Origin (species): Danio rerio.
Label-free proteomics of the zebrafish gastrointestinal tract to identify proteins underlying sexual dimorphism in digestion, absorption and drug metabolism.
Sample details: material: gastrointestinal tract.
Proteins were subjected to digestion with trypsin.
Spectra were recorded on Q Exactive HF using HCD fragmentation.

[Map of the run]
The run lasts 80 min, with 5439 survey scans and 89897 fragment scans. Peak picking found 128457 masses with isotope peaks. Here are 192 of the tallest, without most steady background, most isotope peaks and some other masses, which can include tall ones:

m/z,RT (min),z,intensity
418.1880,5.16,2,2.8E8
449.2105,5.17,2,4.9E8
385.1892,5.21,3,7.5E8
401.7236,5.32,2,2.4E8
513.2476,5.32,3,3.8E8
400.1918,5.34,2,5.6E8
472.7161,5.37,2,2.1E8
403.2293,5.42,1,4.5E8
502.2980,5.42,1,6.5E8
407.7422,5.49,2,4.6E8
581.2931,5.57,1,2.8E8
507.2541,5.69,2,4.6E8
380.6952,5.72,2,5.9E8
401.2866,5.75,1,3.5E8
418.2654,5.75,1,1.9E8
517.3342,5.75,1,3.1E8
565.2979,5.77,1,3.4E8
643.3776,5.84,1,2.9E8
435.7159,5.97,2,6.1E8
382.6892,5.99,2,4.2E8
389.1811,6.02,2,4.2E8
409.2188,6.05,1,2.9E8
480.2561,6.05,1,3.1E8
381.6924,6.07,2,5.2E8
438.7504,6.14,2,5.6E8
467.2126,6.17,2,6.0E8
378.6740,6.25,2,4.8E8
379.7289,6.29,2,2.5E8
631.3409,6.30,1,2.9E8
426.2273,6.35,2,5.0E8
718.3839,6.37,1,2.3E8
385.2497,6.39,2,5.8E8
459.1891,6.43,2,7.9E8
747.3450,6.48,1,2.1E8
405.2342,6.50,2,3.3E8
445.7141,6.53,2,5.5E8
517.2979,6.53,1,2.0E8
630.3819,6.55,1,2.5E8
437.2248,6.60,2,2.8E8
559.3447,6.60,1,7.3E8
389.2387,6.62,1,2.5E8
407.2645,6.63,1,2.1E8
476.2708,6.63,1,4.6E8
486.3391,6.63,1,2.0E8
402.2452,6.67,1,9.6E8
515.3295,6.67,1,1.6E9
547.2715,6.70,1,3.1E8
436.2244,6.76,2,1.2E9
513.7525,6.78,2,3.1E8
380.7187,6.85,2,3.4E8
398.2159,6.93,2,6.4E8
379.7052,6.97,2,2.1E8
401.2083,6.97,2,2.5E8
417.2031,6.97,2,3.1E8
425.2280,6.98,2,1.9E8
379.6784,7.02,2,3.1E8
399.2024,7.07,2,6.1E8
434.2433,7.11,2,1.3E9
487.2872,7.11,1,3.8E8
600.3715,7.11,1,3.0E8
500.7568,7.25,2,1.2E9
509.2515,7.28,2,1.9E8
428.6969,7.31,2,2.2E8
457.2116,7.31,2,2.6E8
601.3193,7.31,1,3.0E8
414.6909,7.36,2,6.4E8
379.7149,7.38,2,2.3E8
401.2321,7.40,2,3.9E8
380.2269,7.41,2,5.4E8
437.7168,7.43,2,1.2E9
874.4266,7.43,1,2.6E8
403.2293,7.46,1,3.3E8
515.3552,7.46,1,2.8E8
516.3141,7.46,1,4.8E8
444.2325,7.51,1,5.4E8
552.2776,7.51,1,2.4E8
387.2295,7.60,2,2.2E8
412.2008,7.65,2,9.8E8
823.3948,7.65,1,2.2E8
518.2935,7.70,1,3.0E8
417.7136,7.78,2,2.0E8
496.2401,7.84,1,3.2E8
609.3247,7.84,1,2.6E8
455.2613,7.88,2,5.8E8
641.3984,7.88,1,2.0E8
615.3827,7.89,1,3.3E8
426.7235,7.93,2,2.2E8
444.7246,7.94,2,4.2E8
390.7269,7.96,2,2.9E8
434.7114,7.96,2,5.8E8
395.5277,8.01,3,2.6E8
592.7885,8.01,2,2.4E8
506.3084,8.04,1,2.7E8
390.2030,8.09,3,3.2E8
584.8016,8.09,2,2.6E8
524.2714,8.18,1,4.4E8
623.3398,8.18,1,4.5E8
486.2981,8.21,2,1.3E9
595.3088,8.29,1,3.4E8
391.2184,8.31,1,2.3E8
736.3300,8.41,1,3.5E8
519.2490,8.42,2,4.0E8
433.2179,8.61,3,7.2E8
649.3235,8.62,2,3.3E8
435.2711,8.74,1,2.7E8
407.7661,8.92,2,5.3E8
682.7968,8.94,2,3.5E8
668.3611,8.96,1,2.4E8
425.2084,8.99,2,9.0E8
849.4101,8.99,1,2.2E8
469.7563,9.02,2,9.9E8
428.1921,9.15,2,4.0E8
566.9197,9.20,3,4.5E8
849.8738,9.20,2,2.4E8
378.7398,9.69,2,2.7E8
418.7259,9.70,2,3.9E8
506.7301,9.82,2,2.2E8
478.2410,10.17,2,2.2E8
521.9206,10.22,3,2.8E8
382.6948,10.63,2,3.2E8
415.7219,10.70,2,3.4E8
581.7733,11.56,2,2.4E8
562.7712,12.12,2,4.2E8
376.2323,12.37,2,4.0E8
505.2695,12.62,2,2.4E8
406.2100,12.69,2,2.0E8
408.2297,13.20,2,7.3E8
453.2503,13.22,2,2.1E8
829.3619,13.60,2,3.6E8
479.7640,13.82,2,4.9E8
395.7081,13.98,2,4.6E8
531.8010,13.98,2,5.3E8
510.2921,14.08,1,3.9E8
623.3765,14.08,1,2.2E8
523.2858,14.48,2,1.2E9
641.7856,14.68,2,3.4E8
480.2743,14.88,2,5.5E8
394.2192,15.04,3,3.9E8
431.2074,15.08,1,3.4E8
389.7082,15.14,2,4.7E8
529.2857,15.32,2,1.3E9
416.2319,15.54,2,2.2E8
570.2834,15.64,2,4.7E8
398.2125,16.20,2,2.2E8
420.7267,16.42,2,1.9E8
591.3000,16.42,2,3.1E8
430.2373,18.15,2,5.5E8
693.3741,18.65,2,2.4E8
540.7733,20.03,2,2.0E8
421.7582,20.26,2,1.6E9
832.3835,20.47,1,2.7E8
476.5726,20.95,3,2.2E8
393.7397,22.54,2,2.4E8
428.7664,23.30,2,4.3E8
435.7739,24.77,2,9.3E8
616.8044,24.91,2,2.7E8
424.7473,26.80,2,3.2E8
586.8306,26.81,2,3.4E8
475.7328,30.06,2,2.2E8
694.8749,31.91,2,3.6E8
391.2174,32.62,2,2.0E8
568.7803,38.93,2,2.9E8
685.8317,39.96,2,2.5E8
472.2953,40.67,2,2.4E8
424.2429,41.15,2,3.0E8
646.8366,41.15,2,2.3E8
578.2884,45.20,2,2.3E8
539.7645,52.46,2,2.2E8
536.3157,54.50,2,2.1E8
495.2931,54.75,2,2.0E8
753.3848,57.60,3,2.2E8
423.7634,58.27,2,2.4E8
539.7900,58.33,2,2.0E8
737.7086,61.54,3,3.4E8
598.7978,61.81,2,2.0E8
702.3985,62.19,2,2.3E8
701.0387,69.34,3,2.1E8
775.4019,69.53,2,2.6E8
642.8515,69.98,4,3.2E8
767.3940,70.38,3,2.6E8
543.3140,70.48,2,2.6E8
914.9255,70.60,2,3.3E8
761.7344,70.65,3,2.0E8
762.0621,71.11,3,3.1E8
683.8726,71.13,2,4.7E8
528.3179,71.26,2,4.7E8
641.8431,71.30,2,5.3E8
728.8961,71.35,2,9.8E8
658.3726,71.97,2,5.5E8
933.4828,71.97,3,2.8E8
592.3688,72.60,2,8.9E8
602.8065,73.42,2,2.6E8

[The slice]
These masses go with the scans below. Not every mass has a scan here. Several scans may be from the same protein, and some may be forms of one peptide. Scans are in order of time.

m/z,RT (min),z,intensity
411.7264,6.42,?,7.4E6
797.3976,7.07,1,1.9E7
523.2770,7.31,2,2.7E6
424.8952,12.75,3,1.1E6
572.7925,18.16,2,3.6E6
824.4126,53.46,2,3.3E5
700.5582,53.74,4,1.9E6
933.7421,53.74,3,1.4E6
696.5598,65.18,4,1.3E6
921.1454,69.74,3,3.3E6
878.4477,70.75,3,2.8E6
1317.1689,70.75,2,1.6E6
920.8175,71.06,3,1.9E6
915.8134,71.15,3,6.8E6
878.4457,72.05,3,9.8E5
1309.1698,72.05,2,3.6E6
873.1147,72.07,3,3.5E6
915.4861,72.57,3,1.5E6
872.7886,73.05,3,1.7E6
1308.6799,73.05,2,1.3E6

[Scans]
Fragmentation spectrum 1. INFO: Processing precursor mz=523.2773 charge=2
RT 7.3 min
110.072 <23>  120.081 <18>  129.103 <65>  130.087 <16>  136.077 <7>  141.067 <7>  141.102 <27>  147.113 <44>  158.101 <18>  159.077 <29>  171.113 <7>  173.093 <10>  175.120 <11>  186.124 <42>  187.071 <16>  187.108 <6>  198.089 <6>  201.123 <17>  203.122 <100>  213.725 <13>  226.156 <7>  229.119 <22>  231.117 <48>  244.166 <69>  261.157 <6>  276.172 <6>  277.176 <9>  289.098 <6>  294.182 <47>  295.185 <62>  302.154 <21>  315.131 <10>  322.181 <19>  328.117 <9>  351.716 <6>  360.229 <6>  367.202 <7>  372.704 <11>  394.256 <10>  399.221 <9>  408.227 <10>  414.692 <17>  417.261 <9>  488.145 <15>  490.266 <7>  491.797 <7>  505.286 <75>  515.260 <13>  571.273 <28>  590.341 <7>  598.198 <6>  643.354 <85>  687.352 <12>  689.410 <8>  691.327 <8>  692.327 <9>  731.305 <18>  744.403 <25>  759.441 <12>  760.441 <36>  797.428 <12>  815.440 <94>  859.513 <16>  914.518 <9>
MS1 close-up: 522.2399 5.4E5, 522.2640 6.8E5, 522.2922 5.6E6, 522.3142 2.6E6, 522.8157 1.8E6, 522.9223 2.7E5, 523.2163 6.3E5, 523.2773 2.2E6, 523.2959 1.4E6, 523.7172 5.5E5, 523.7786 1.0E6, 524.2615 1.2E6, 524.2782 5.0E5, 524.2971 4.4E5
Call: MVATPENRK
Match confidence: 99%
Assigned peaks:
ion	m/z
a2	203.122
y7	815.440
y5	643.354
y1-18	129.103
b2	231.117
y1	147.113
y6	744.403
b3	302.154
y5^2	322.181
y1-17	130.087
y7-18	797.428
y6^2	372.704
y7^2	408.227
y7-18^2	399.221
y8	914.518
y3	417.261

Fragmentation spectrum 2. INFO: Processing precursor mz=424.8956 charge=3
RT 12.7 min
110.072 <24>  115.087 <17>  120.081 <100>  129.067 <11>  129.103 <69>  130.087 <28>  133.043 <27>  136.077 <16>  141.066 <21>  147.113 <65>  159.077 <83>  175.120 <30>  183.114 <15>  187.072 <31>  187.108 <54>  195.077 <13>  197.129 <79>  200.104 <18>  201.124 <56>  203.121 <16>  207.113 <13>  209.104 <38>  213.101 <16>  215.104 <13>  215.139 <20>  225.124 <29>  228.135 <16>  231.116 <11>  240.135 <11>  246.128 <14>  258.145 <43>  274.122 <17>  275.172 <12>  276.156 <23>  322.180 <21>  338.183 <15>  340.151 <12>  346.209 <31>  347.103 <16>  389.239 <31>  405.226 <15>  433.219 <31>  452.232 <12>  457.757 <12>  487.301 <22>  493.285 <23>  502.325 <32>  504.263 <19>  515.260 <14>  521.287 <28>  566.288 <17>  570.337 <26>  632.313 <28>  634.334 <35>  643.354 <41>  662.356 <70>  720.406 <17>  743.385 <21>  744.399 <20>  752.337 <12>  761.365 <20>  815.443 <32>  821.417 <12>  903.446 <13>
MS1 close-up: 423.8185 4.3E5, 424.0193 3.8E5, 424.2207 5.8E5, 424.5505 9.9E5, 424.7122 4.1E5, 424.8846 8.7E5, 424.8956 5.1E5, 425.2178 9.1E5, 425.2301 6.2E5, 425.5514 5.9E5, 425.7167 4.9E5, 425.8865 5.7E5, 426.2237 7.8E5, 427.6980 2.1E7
Relative to scan 1, this peptide measures about 227.12 Da heavier. The peaks in common include scan 1's y1, y5, y5^2, y6 and y7.
Call: INMVATPENRK
Match confidence: 90%
Assigned peaks:
ion	m/z
y1-18	129.103
y1	147.113
y5	643.354
y7	815.443
y1-17	130.087
y5^2	322.180
y6	744.399
b2	228.135
y8^2	457.757

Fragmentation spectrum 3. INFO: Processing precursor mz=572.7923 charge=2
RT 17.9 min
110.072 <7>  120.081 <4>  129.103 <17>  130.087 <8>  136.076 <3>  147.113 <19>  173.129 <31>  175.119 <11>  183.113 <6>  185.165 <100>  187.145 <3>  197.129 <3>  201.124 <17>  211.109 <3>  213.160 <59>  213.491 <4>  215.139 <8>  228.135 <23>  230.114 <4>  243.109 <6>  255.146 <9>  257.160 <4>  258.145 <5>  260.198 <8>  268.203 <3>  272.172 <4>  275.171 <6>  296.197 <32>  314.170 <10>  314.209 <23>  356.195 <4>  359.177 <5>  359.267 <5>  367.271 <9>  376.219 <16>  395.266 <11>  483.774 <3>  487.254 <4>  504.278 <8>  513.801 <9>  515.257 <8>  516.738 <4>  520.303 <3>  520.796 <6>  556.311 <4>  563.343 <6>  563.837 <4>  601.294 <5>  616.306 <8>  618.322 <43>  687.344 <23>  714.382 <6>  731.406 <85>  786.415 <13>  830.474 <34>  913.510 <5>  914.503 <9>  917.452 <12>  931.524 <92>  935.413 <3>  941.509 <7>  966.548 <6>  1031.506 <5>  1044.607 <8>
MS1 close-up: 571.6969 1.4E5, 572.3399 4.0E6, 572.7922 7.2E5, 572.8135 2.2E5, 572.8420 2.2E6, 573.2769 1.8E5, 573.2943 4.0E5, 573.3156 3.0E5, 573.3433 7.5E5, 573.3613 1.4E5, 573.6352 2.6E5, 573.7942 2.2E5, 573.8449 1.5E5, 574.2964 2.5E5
Against scan 2, the neutral mass is about 128.09 Da lighter. Recurring here: scan 2's b2. Moved by the same mass: that scan's y5 to 515.257 (y4 here), y6 to 616.306 (y5 here), y7 to 687.344 (y6 here).
Call: INMVATPENR
Match confidence: 90%
Assigned peaks:
ion	m/z
y6	687.344
b2	228.135
y7	786.415
y8	917.452
y1	175.119
y5	616.306
y4	515.257
b3	359.177
b2-17	211.109

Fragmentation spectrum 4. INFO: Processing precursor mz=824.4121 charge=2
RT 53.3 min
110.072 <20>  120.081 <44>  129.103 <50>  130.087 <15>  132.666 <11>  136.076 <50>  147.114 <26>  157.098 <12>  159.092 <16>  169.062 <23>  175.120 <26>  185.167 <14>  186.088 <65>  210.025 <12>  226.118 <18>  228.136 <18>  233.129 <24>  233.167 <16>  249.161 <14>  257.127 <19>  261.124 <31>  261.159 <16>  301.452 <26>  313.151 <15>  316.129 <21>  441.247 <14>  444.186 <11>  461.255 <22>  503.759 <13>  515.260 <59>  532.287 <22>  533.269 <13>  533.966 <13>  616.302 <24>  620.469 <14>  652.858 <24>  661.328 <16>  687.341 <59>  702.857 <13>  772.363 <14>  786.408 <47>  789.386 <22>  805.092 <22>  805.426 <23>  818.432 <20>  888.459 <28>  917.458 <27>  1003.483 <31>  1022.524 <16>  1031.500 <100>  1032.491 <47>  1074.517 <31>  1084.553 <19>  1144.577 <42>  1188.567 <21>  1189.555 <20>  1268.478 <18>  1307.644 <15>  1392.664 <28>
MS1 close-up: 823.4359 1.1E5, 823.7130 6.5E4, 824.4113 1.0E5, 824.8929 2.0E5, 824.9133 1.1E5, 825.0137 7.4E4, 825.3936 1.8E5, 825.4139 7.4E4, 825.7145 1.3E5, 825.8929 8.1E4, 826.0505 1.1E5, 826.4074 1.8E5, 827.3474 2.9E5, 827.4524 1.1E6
Compared with scan 3, this peptide measures about 503.24 Da heavier. Shared peaks include scan 3's y1, y4, y5, y6, y7 and y8.
Call: GVSPYINMVATPENR
Match confidence: 99%
Assigned peaks:
ion	m/z
y9	1031.500
y6	687.341
y4	515.260
Y immonium	136.076
a2	129.103
y7	786.408
y10	1144.577
y8	917.458
y1	175.120
y5	616.302
b3-18	226.118
y11	1307.644
y12^2	702.857
b2	157.098

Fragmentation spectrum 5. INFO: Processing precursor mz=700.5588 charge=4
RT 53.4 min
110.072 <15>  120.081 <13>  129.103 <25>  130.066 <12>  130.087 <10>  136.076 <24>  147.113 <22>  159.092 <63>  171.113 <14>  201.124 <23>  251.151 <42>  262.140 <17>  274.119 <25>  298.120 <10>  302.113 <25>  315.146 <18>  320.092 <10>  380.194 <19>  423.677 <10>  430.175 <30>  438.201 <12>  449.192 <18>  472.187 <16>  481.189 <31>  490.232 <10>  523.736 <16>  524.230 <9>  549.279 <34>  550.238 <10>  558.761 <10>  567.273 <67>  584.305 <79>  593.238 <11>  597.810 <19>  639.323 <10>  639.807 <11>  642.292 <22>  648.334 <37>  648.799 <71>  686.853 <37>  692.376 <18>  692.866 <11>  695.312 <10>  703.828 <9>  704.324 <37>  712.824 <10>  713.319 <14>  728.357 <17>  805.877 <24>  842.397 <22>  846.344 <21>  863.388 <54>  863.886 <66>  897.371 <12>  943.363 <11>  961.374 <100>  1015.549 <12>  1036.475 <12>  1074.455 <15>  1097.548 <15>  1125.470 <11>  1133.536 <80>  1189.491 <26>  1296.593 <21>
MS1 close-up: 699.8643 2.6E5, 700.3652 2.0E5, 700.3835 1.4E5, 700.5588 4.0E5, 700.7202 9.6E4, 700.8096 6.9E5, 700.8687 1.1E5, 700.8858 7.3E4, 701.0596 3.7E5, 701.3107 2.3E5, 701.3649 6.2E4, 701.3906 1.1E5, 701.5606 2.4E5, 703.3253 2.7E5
Call: LHEFDGM[Oxidation]DIDWQYPGHNGSPPQDK
Match confidence: 99%
Assigned peaks:
ion	m/z
b8	961.374
y11	1133.536
y5	584.305
y12^2	648.799
y11^2	567.273
y15^2 M+1	863.886
W immonium	159.092
y15^2	863.388
b2	251.151
y13-17^2	704.324
b8^2	481.189
int(DWQ)	430.175
b10	1189.491
int(DW)	302.113
y1-18	129.103
int(DW-28)	274.119
Y immonium	136.076
y14^2	805.877
y8	842.397
y1	147.113
b5	642.292
y12	1296.593
b7	846.344
b3	380.194
int(WQ)	315.146
y2	262.140
y7	728.357
b8-18^2	472.187
H immonium	110.072
b9	1074.455
F immonium	120.081
b8-64	897.371
y10	1036.475
int(PPQD)	438.201
b8-18	943.363
int(DWQY)	593.238
y12-18^2	639.807
y11-17^2	558.761
b7^2	423.677
y9^2	490.232
y1-17	130.087
int(PGHNGS)	550.238
int(DGM[Oxidation])	320.092
y13^2	712.824
y13-18^2	703.828

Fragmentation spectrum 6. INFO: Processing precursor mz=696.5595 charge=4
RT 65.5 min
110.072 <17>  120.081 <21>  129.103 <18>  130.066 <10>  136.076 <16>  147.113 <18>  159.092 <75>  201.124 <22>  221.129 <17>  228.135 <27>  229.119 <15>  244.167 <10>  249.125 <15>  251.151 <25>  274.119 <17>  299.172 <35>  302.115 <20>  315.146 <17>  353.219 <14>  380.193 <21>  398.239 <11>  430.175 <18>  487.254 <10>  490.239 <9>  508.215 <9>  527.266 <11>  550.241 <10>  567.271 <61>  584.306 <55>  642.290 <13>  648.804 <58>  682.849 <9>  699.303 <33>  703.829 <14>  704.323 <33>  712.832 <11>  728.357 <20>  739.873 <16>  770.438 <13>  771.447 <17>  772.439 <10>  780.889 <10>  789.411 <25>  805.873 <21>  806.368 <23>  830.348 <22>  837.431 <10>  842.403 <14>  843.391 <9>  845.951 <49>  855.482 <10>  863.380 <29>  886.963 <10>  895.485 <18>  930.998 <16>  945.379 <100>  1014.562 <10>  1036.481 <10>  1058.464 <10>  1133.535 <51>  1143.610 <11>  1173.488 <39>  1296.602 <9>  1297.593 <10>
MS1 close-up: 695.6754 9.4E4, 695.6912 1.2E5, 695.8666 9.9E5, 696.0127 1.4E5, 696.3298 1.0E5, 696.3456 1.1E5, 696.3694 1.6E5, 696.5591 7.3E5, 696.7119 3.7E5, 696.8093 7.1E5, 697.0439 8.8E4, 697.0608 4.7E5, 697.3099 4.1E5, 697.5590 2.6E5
Relative to scan 5, the neutral mass is about 16.00 Da lighter. Recurring here: scan 5's y10, y11, y11^2, y12, y12^2, y13^2, y14^2 and y15^2. Moved by the same mass: scan 5's b7 to 830.348, b8 to 945.379, b9 to 1058.464, b10 to 1173.488.
Call: LHEFDGMDIDWQYPGHNGSPPQDK
Match confidence: 99%
Assigned peaks:
ion	m/z
b8	945.379
W immonium	159.092
y11^2	567.271
y12^2	648.804
y5	584.306
y11	1133.535
b10	1173.488
y13-17^2	704.323
y15^2	863.380
b2	251.151
y14^2 M+1	806.368
int(DI-28)	201.124
b7	830.348
F immonium	120.081
y14^2	805.873
b3	380.193
int(DW)	302.115
y7	728.357
y1	147.113
y1-18	129.103
int(DWQ)	430.175
H immonium	110.072
int(DW-28)	274.119
int(WQ)	315.146
Y immonium	136.076
int(DI)	229.119
y13-18^2	703.829
y8	842.403
b5	642.290
y13^2	712.832
b4	527.266
b9	1058.464
int(PGHNGS)	550.241
y10	1036.481
y4	487.254
y12	1296.602
y9^2	490.239

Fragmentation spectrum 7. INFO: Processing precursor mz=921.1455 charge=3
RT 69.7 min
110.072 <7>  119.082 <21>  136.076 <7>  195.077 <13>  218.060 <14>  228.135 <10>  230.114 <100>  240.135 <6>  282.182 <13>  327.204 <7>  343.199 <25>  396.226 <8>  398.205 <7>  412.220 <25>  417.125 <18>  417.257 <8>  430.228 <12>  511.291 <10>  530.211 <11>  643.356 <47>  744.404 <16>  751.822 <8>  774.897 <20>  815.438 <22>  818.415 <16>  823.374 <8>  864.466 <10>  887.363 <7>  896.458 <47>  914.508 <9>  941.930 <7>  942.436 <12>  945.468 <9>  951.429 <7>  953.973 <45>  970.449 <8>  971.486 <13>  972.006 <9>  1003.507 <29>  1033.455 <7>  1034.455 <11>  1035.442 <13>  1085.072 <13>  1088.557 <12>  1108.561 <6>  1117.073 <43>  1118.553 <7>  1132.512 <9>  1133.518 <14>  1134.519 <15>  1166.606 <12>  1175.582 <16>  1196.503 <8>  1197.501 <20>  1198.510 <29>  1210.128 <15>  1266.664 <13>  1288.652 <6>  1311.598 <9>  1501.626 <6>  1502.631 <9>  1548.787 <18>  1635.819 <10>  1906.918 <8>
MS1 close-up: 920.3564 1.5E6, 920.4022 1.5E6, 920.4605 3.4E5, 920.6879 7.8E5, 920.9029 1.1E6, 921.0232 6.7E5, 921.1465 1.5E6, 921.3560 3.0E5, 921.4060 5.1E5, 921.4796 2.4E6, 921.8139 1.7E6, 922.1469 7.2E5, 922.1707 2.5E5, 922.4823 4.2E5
Against scan 2, this peptide measures about 1488.75 Da heavier. The peaks in common include that scan's y5, y6 and y7.
Call: TQLSVGGLVN[Deamidated]GVSPYINM[Oxidation]VATPENRK
Match confidence: 99%
Assigned peaks:
ion	m/z
b2	230.114
y5	643.356
y16^2	896.458
y17^2	953.973
y21^2	1117.073
y18^2	1003.507
b3	343.199
b4-18	412.220
y7	815.438
y13^2	774.897
y13	1548.787
y6	744.404
y10	1175.582
y14^2	818.415
y23^2	1210.128
y21-64^2	1085.072
y24^2	1266.664
b4	430.228
y22^2	1166.606
y20^2	1088.557
y14	1635.819
b5-18	511.291
int(IN)	228.135
y17-17^2	945.468
y8	914.508
y3	417.257
Y immonium	136.076
int(VGGL)	327.204
y21-17^2	1108.561

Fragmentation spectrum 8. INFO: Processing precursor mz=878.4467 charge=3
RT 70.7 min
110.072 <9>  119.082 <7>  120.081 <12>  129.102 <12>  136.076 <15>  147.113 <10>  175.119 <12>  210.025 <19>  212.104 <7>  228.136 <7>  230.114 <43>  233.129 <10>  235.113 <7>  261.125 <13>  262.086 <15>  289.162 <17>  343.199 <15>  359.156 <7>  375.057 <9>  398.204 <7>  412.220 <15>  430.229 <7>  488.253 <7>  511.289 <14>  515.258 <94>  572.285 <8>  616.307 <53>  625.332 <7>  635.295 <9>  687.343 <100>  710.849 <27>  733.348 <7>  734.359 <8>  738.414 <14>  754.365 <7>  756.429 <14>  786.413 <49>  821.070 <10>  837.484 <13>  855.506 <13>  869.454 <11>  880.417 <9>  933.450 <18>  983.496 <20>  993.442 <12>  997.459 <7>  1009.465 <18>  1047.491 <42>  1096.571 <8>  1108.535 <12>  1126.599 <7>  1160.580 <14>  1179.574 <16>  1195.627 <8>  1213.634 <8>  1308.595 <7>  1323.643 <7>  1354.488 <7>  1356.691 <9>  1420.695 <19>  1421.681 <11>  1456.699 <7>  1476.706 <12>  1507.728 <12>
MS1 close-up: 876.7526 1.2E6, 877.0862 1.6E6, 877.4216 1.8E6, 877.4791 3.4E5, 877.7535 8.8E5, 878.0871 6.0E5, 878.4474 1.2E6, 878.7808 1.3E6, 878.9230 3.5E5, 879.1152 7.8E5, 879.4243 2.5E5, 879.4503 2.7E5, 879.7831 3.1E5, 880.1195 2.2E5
Relative to scan 7, the neutral mass is about 128.10 Da lighter. Shared peaks include that scan's b2, b3 and b4. Shifted by that mass: scan 7's y3 to 289.162 (y2 here), y5 to 515.258 (y4 here), y6 to 616.307 (y5 here), y7 to 687.343 (y6 here), y8 to 786.413 (y7 here).
Call: TQLSVGGLVN[Deamidated]GVSPYINM[Oxidation]VATPENR
Match confidence: 95%
Assigned peaks:
ion	m/z
y6	687.343
y4	515.258
y5	616.307
y7	786.413
b2	230.114
y9	1047.491
y12^2	710.849
y9-64	983.496
y12	1420.695
y8	933.450
y2	289.162
b4-18	412.220
Y immonium	136.076
b3	343.199
int(NM[Oxidation])	262.086
b5-18	511.289
y10	1160.580
b8	756.429
b8-18	738.414
int(PY)	261.125
b9-18	837.484
y1	175.119
y13	1507.728
y8-64	869.454
int(PY-28)	233.129
y12-64	1356.691
b13-18	1195.627
b13	1213.634
y10-64	1096.571
y10-17^2	572.285
int(PYINM[Oxidation]V)	734.359
b7-18	625.332
b2-18	212.104
b12	1126.599
int(PYIN)	488.253
b4	430.229
int(IN)	228.136
int(N[Deamidated]GVS)	359.156
y13^2	754.365
y11	1323.643

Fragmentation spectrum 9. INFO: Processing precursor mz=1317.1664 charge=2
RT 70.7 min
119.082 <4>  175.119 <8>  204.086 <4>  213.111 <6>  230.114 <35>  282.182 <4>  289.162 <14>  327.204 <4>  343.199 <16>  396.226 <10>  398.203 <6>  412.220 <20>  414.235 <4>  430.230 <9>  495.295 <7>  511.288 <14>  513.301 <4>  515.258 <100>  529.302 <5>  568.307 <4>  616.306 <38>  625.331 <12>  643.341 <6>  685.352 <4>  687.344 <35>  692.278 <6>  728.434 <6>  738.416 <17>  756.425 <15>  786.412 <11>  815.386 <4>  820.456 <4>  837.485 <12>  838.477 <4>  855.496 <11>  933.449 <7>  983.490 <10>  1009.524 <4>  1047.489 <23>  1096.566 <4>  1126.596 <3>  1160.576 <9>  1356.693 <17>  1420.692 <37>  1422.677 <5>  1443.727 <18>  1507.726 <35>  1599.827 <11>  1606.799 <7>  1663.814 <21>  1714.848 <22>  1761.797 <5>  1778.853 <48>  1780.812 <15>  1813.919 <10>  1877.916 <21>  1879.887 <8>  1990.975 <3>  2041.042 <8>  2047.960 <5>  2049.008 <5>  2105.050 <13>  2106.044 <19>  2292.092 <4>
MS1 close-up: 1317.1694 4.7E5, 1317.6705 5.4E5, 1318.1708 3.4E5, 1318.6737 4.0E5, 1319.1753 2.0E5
Same neutral mass as scan 8, in a different charge state and at about the same time. The peaks in common include that scan's y5, y6, y7, y8, y9, y10, y12 and y13.
Call: TQLSVGGLVN[Deamidated]GVSPYINM[Oxidation]VATPENR
Match confidence: 99%
Assigned peaks:
ion	m/z
y4	515.258
y16	1778.853
y5	616.306
y12	1420.692
y13	1507.726
b2	230.114
y6	687.344
y9	1047.489
y16-64	1714.848
y15	1663.814
y17	1877.916
b4-18	412.220
y20 M+1	2106.044
y13-64	1443.727
y12-64	1356.693
b8-18	738.416
b3	343.199
b8	756.425
b5-18	511.288
y2	289.162
y20	2105.050
b9-18	837.485
b7-18	625.331
y7	786.412
b9	855.496
y17-64	1813.919
y9-64	983.490
y10	1160.576
b4	430.230
y1	175.119
y20-64	2041.042
y8	933.449
y14	1606.799
b7	643.341
a8	728.434
b5	529.302
int(VGGL)	327.204
b6-18	568.307

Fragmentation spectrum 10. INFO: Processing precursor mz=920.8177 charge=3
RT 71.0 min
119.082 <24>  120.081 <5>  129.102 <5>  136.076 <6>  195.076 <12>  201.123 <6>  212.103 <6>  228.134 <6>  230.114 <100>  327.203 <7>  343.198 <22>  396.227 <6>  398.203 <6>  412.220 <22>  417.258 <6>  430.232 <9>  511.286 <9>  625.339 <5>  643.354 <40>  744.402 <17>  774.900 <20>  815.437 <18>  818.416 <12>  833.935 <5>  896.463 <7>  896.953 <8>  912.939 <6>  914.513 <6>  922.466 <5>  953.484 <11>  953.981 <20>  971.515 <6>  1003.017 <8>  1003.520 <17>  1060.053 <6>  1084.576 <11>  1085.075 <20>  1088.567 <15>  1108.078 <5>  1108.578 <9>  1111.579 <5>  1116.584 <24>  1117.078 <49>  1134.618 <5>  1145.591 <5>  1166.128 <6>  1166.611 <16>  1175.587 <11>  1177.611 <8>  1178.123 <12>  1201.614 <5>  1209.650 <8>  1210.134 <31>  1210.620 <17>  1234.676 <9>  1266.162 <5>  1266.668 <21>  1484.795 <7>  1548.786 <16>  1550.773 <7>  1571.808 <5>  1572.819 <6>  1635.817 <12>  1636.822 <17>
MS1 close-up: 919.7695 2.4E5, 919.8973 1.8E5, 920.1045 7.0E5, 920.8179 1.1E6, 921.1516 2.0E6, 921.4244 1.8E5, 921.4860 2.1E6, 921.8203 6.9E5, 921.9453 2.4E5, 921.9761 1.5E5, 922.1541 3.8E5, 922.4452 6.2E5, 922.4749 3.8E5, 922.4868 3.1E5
Against scan 7, this peptide measures about 0.98 Da lighter. Recurring here: scan 7's y7, y8, y10, y13, y13^2, y14, y14^2 and y16^2. Shifted by that mass, divided by the ion's charge: that scan's y17^2 to 953.484, y18^2 to 1003.017, y21^2 to 1116.584, y22^2 to 1166.128, y24^2 to 1266.162.
Call: TQLSVGGLVNGVSPYINM[Oxidation]VATPENRK
Match confidence: 99%
Assigned peaks:
ion	m/z
b2	230.114
y21^2 M+1	1117.078
b7	643.354
y21^2	1116.584
b3	343.198
b4-18	412.220
y21-64^2 M+1	1085.075
y17^2 M+1	953.981
y13^2	774.900
y7	815.437
y14 M+1	1636.822
y18^2 M+1	1003.520
y6	744.402
y13	1548.786
y14	1635.817
y14^2	818.416
y21-64^2	1084.576
y10	1175.587
y17^2	953.484
y21-17^2 M+1	1108.578
b4	430.232
b5-18	511.286
y18^2	1003.017
y16^2	896.463
int(LVN)	327.203
y13-64	1484.795
y3	417.258
y22^2	1166.128
Y immonium	136.076
y8	914.513
int(IN)	228.134
int(LS)	201.123
b2-18	212.103
y1-18	129.102
y24^2	1266.162
y21-17^2	1108.078
b7-18	625.339

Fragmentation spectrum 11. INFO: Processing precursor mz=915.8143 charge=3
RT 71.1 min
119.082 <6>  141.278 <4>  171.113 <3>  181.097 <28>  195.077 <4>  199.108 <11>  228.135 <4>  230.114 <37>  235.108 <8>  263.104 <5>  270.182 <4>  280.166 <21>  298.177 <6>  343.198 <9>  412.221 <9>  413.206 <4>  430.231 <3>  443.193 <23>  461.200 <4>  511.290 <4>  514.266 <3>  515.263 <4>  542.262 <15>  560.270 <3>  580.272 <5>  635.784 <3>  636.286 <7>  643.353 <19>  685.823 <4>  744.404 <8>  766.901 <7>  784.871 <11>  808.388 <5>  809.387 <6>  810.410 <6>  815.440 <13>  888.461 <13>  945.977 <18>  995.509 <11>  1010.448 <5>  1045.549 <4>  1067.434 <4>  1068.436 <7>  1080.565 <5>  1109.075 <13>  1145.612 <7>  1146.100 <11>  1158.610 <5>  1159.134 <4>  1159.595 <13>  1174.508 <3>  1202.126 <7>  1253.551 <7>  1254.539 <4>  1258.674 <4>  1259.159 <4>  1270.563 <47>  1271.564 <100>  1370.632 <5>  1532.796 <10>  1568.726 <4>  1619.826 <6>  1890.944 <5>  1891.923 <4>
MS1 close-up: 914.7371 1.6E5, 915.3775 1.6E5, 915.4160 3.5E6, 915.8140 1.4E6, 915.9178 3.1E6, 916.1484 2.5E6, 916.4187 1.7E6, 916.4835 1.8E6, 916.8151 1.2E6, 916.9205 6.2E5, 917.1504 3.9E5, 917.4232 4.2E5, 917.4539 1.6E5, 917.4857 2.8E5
Compared with scan 7, this peptide measures about 15.99 Da lighter. The peaks in common include that scan's b2, b3, b4, y6 and y7. Moved by the same mass, divided by the ion's charge: scan 7's y10 to 1159.595, y13 to 1532.796, y13^2 to 766.901, y14 to 1619.826, y14^2 to 810.410.
Call: TQLSVGGLVN[Deamidated]GVSPYINMVATPENRK
Match confidence: 99%
Assigned peaks:
ion	m/z
b2	230.114
y17^2	945.977
y7	815.440
y10	1159.595
y21^2	1109.075
y16^2	888.461
y18^2	995.509
y13	1532.796
b3	343.198
b4-18	412.221
y6	744.404
y13^2	766.901
y23^2	1202.126
y14	1619.826
y14^2	810.410
y17	1890.944
y20^2	1080.565
y22^2	1158.610
y9	1045.549
b5-18	511.290
y24^2	1258.674
b4-17	413.206
int(GLV)	270.182
int(GGL)	228.135
b4	430.231

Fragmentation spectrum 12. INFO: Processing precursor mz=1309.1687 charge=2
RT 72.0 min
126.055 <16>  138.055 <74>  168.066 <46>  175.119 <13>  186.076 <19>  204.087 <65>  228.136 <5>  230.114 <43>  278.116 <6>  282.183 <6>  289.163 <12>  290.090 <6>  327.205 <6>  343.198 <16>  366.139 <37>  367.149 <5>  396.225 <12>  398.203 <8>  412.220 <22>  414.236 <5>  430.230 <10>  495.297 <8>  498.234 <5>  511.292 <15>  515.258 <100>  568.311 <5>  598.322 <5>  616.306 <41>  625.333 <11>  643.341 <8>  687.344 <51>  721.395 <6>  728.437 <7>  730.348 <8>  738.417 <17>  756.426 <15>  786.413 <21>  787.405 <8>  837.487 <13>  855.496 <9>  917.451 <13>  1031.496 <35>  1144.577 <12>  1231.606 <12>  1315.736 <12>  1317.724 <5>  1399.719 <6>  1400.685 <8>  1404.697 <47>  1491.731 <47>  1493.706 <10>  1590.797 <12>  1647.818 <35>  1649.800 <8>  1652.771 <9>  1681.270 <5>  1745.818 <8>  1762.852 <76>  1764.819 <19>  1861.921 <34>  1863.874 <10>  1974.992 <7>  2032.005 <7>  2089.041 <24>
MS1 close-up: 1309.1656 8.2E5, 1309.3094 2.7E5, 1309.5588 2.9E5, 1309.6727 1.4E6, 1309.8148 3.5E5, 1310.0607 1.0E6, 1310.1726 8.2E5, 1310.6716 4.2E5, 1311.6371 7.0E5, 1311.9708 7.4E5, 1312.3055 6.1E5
Relative to scan 9, the neutral mass is about 16.00 Da lighter. Recurring here: scan 9's b8, b9, y1, y2, y4, y5, y6 and y7. Moved by the same mass: that scan's y8 to 917.451, y9 to 1031.496, y10 to 1144.577, y12 to 1404.697, y13 to 1491.731.
Call: TQLSVGGLVN[Deamidated]GVSPYINMVATPENR
Match confidence: 99%
Assigned peaks:
ion	m/z
y4	515.258
y16	1762.852
y6	687.344
y12	1404.697
y13	1491.731
b2	230.114
y5	616.306
y15	1647.818
y9	1031.496
y17	1861.921
y20	2089.041
b4-18	412.220
y7	786.413
b8-18	738.417
b3	343.198
b5-18	511.292
b8	756.426
y8	917.451
b9-18	837.487
y1	175.119
y14	1590.797
y10	1144.577
y2	289.163
b7-18	625.333
b4	430.230
b9	855.496
y16-17	1745.818
b7	643.341
y19	2032.005
y18	1974.992
int(VGGL)	327.205
b6-18	568.311
y4-17	498.234
int(IN)	228.136

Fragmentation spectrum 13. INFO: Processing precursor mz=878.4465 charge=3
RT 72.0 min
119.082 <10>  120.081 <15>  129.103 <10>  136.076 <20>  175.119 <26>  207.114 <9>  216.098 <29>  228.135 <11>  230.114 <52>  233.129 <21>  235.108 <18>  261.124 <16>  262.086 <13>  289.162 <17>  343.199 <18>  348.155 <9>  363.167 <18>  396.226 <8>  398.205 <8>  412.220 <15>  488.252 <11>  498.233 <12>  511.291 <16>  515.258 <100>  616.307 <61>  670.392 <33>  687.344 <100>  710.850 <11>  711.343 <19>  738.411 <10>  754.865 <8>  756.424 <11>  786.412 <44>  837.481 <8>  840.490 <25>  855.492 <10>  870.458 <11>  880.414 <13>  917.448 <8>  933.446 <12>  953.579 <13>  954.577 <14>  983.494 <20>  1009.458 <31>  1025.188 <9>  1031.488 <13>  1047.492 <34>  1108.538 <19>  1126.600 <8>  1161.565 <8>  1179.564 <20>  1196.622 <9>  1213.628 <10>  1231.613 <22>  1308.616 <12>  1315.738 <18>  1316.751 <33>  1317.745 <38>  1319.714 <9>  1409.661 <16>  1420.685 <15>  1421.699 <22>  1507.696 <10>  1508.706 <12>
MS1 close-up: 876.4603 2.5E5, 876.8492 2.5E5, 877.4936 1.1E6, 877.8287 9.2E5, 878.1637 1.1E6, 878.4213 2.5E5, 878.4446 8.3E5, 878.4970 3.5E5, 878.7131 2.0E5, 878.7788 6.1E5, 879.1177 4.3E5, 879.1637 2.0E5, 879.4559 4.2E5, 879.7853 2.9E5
The same neutral mass as scan 9, in a different charge state. Recurring here: that scan's y2, y4, y5, y6, y7, y8, y9 and y12.
Call: TQLSVGGLVN[Deamidated]GVSPYINM[Oxidation]VATPENR
Match confidence: 80%
Competing matches: something else, probability 20%
Assigned peaks:
ion	m/z
y4	515.258
y6	687.344
y5	616.307
b2	230.114
y7	786.412
y9	1047.492
y1	175.119
y12 M+1	1421.699
int(PY-28)	233.129
Y immonium	136.076
y9-64	983.494
b3	343.199
y2	289.162
b5-18	511.291
int(PY)	261.124
y12	1420.685
b4-18	412.220
int(NM[Oxidation])	262.086
y8	933.446
y4-17	498.233
b8	756.424
int(PYIN)	488.252
y12^2	710.850
int(IN)	228.135
b8-18	738.411
b9	855.492
b13-17	1196.622
int(SPY)	348.155
b9-18	837.481

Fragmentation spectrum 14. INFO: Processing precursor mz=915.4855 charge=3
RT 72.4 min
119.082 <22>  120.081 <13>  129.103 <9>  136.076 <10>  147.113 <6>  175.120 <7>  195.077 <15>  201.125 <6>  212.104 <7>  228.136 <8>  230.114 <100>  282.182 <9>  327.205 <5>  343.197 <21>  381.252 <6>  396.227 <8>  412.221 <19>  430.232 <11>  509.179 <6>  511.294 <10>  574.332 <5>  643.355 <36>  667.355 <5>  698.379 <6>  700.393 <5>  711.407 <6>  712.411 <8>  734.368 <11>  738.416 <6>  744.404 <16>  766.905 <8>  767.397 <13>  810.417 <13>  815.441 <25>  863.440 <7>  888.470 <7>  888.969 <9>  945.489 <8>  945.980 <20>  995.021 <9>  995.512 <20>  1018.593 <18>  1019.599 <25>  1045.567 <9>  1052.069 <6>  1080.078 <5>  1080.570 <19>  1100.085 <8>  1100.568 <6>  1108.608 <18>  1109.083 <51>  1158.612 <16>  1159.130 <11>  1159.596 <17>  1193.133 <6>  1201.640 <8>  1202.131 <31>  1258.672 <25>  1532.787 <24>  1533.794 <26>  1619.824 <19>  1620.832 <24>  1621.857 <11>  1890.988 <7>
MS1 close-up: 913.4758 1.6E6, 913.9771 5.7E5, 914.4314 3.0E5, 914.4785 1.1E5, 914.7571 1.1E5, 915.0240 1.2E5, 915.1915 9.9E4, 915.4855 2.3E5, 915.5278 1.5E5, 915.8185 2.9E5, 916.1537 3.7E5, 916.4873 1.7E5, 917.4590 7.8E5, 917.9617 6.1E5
Compared with scan 11, this peptide measures about 0.99 Da lighter. Shared peaks include that scan's y7, y9, y10, y13, y13^2, y14, y14^2 and y16^2. Shifted by that mass, divided by the ion's charge: scan 11's y17^2 to 945.489, y18^2 to 995.021, y20^2 to 1080.078, y23^2 to 1201.640.
Call: TQLSVGGLVNGVSPYINMVATPENRK
Match confidence: 99%
Assigned peaks:
ion	m/z
b2	230.114
y5	643.355
y13 M+1	1533.794
y7	815.441
y14 M+1	1620.832
y13	1532.787
b3	343.197
y14	1619.824
b4-18	412.221
b12-17	1108.608
y10	1159.596
y6	744.404
y14^2	810.417
b4	430.232
b5-18	511.294
Y immonium	136.076
y1-18	129.103
y18^2	995.021
y16^2 M+1	888.969
y9	1045.567
y13^2	766.905
int(IN)	228.136
y17^2	945.489
y21-17^2	1100.085
y23^2	1201.640
y16^2	888.470
b2-18	212.104
int(LS)	201.125
y23-17^2	1193.133
y1	147.113
b8-18	738.416
y20^2	1080.078
int(LVN)	327.205

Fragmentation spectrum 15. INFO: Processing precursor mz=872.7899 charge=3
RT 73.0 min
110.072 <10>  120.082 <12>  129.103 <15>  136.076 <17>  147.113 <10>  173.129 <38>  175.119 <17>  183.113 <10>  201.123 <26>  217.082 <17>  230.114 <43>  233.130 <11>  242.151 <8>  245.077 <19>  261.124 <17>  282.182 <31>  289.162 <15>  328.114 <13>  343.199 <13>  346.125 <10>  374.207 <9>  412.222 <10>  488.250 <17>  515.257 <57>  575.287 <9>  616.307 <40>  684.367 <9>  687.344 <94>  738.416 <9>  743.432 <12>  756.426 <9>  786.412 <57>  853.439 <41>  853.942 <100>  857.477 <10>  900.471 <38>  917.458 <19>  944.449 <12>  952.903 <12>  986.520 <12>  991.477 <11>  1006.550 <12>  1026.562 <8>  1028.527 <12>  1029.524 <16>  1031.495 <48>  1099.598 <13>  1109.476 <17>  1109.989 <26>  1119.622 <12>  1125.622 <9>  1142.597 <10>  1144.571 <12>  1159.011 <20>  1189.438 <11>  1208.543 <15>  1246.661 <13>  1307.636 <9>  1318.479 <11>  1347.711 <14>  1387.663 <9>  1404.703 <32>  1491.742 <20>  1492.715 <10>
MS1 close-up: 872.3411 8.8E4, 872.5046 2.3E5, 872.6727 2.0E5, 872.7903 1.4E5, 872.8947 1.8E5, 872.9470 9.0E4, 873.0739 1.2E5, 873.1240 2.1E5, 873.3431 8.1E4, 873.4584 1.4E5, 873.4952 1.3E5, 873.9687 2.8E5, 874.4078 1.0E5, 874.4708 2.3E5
Relative to scan 12, the neutral mass is about 0.97 Da lighter. The peaks in common include that scan's y5, y6, y7, y8, y9, y10, y12 and y13.
Call: TQLSVGGLVNGVSPYINMVATPENR
Match confidence: 99%
Assigned peaks:
ion	m/z
y6	687.344
y7	786.412
y4	515.257
y9	1031.495
b2	230.114
y5	616.307
int(LS-28)	173.129
y12	1404.703
int(LS)	201.123
y13	1491.742
y8	917.458
Y immonium	136.076
y1	175.119
int(PY)	261.124
int(PYIN)	488.250
y2	289.162
b3	343.199
y10	1144.571
int(PY-28)	233.130
int(LS-18)	183.113
b4-18	412.222
b12	1125.622
y11	1307.636
int(PYI)	374.207
y12-17	1387.663
b8-18	738.416
b8	756.426
b11	1026.562
int(QL)	242.151

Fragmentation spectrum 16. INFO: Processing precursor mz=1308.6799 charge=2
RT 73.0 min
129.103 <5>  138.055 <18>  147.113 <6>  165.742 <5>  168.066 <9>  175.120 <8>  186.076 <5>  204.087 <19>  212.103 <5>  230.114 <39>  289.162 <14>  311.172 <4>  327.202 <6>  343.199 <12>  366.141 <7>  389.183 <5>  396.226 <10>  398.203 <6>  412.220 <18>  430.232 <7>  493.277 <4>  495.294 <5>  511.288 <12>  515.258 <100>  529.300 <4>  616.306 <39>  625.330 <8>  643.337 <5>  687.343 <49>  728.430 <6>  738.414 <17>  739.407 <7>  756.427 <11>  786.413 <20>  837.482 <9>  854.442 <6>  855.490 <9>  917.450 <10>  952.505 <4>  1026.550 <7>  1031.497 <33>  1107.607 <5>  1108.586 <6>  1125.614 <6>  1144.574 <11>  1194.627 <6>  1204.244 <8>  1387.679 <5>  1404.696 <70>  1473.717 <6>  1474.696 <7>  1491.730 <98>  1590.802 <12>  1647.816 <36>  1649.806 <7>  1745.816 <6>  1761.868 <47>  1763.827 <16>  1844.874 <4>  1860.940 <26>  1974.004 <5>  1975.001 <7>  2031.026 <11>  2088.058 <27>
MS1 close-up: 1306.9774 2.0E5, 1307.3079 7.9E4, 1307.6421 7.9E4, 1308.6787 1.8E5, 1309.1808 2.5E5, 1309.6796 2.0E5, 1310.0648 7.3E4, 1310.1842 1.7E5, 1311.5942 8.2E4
Same neutral mass as scan 15, at another charge and at about the same time. The peaks in common include that scan's y5, y6, y7, y8, y9, y10, y12 and y13.
Call: TQLSVGGLVNGVSPYINMVATPENR
Match confidence: 99%
Assigned peaks:
ion	m/z
y4	515.258
y13	1491.730
y12	1404.696
y6	687.343
y16	1761.868
b2	230.114
y5	616.306
y15	1647.816
y9	1031.497
y20	2088.058
y17	1860.940
y7	786.413
b4-18	412.220
b8-18	738.414
y2	289.162
y14	1590.802
b3	343.199
b5-18	511.288
b8	756.427
y10	1144.574
y19	2031.026
y8	917.450
b9-18	837.482
b9	855.490
y1	175.120
b7-18	625.330
b4	430.232
y18 M+1	1975.001
b8-17	739.407
b11	1026.550
y13-17	1474.696
b12-17	1108.586
a8	728.430
int(LVN)	327.202
y13-18	1473.717
b12	1125.614
y12-17	1387.679
b2-18	212.103
y18	1974.004
b12-18	1107.607
b7	643.337
b10-17	952.505
b5	529.300

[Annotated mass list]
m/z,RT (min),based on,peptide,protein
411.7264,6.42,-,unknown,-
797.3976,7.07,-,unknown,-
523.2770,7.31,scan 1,MVATPENRK,chia.1
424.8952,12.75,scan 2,INMVATPENRK,chia.1
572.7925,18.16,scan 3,INMVATPENR,chia.1
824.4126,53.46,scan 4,GVSPYINMVATPENR,chia.1
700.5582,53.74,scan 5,LHEFDGM[Oxidation]DIDWQYPGHNGSPPQDK,chia.1
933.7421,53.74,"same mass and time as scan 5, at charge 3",LHEFDGM[Oxidation]DIDWQYPGHNGSPPQDK,chia.1
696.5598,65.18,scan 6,LHEFDGMDIDWQYPGHNGSPPQDK,chia.1
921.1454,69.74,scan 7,TQLSVGGLVN[Deamidated]GVSPYINM[Oxidation]VATPENRK,chia.1
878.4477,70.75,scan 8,TQLSVGGLVN[Deamidated]GVSPYINM[Oxidation]VATPENR,chia.1
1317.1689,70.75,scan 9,TQLSVGGLVN[Deamidated]GVSPYINM[Oxidation]VATPENR,chia.1
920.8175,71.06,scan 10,TQLSVGGLVNGVSPYINM[Oxidation]VATPENRK,chia.1
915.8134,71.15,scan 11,TQLSVGGLVN[Deamidated]GVSPYINMVATPENRK,chia.1
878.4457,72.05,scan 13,TQLSVGGLVN[Deamidated]GVSPYINM[Oxidation]VATPENR (uncertain),"chia.1, if the peptide is right"
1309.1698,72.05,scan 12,TQLSVGGLVN[Deamidated]GVSPYINMVATPENR,chia.1
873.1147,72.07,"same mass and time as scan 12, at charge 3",TQLSVGGLVN[Deamidated]GVSPYINMVATPENR,chia.1
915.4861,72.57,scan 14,TQLSVGGLVNGVSPYINMVATPENRK,chia.1
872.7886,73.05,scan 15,TQLSVGGLVNGVSPYINMVATPENR,chia.1
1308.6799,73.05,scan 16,TQLSVGGLVNGVSPYINMVATPENR,chia.1

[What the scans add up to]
- Scans 1, 2, 3, 4, 5, 6, 7, 8, 9, 10, 11, 12, 14, 15 and 16: 7 peptides of chitinase (chia.1, Q7ZVF1). These scans cover residues 93-118 and 130-153 of its 455 residues. Scan 13 may belong here too.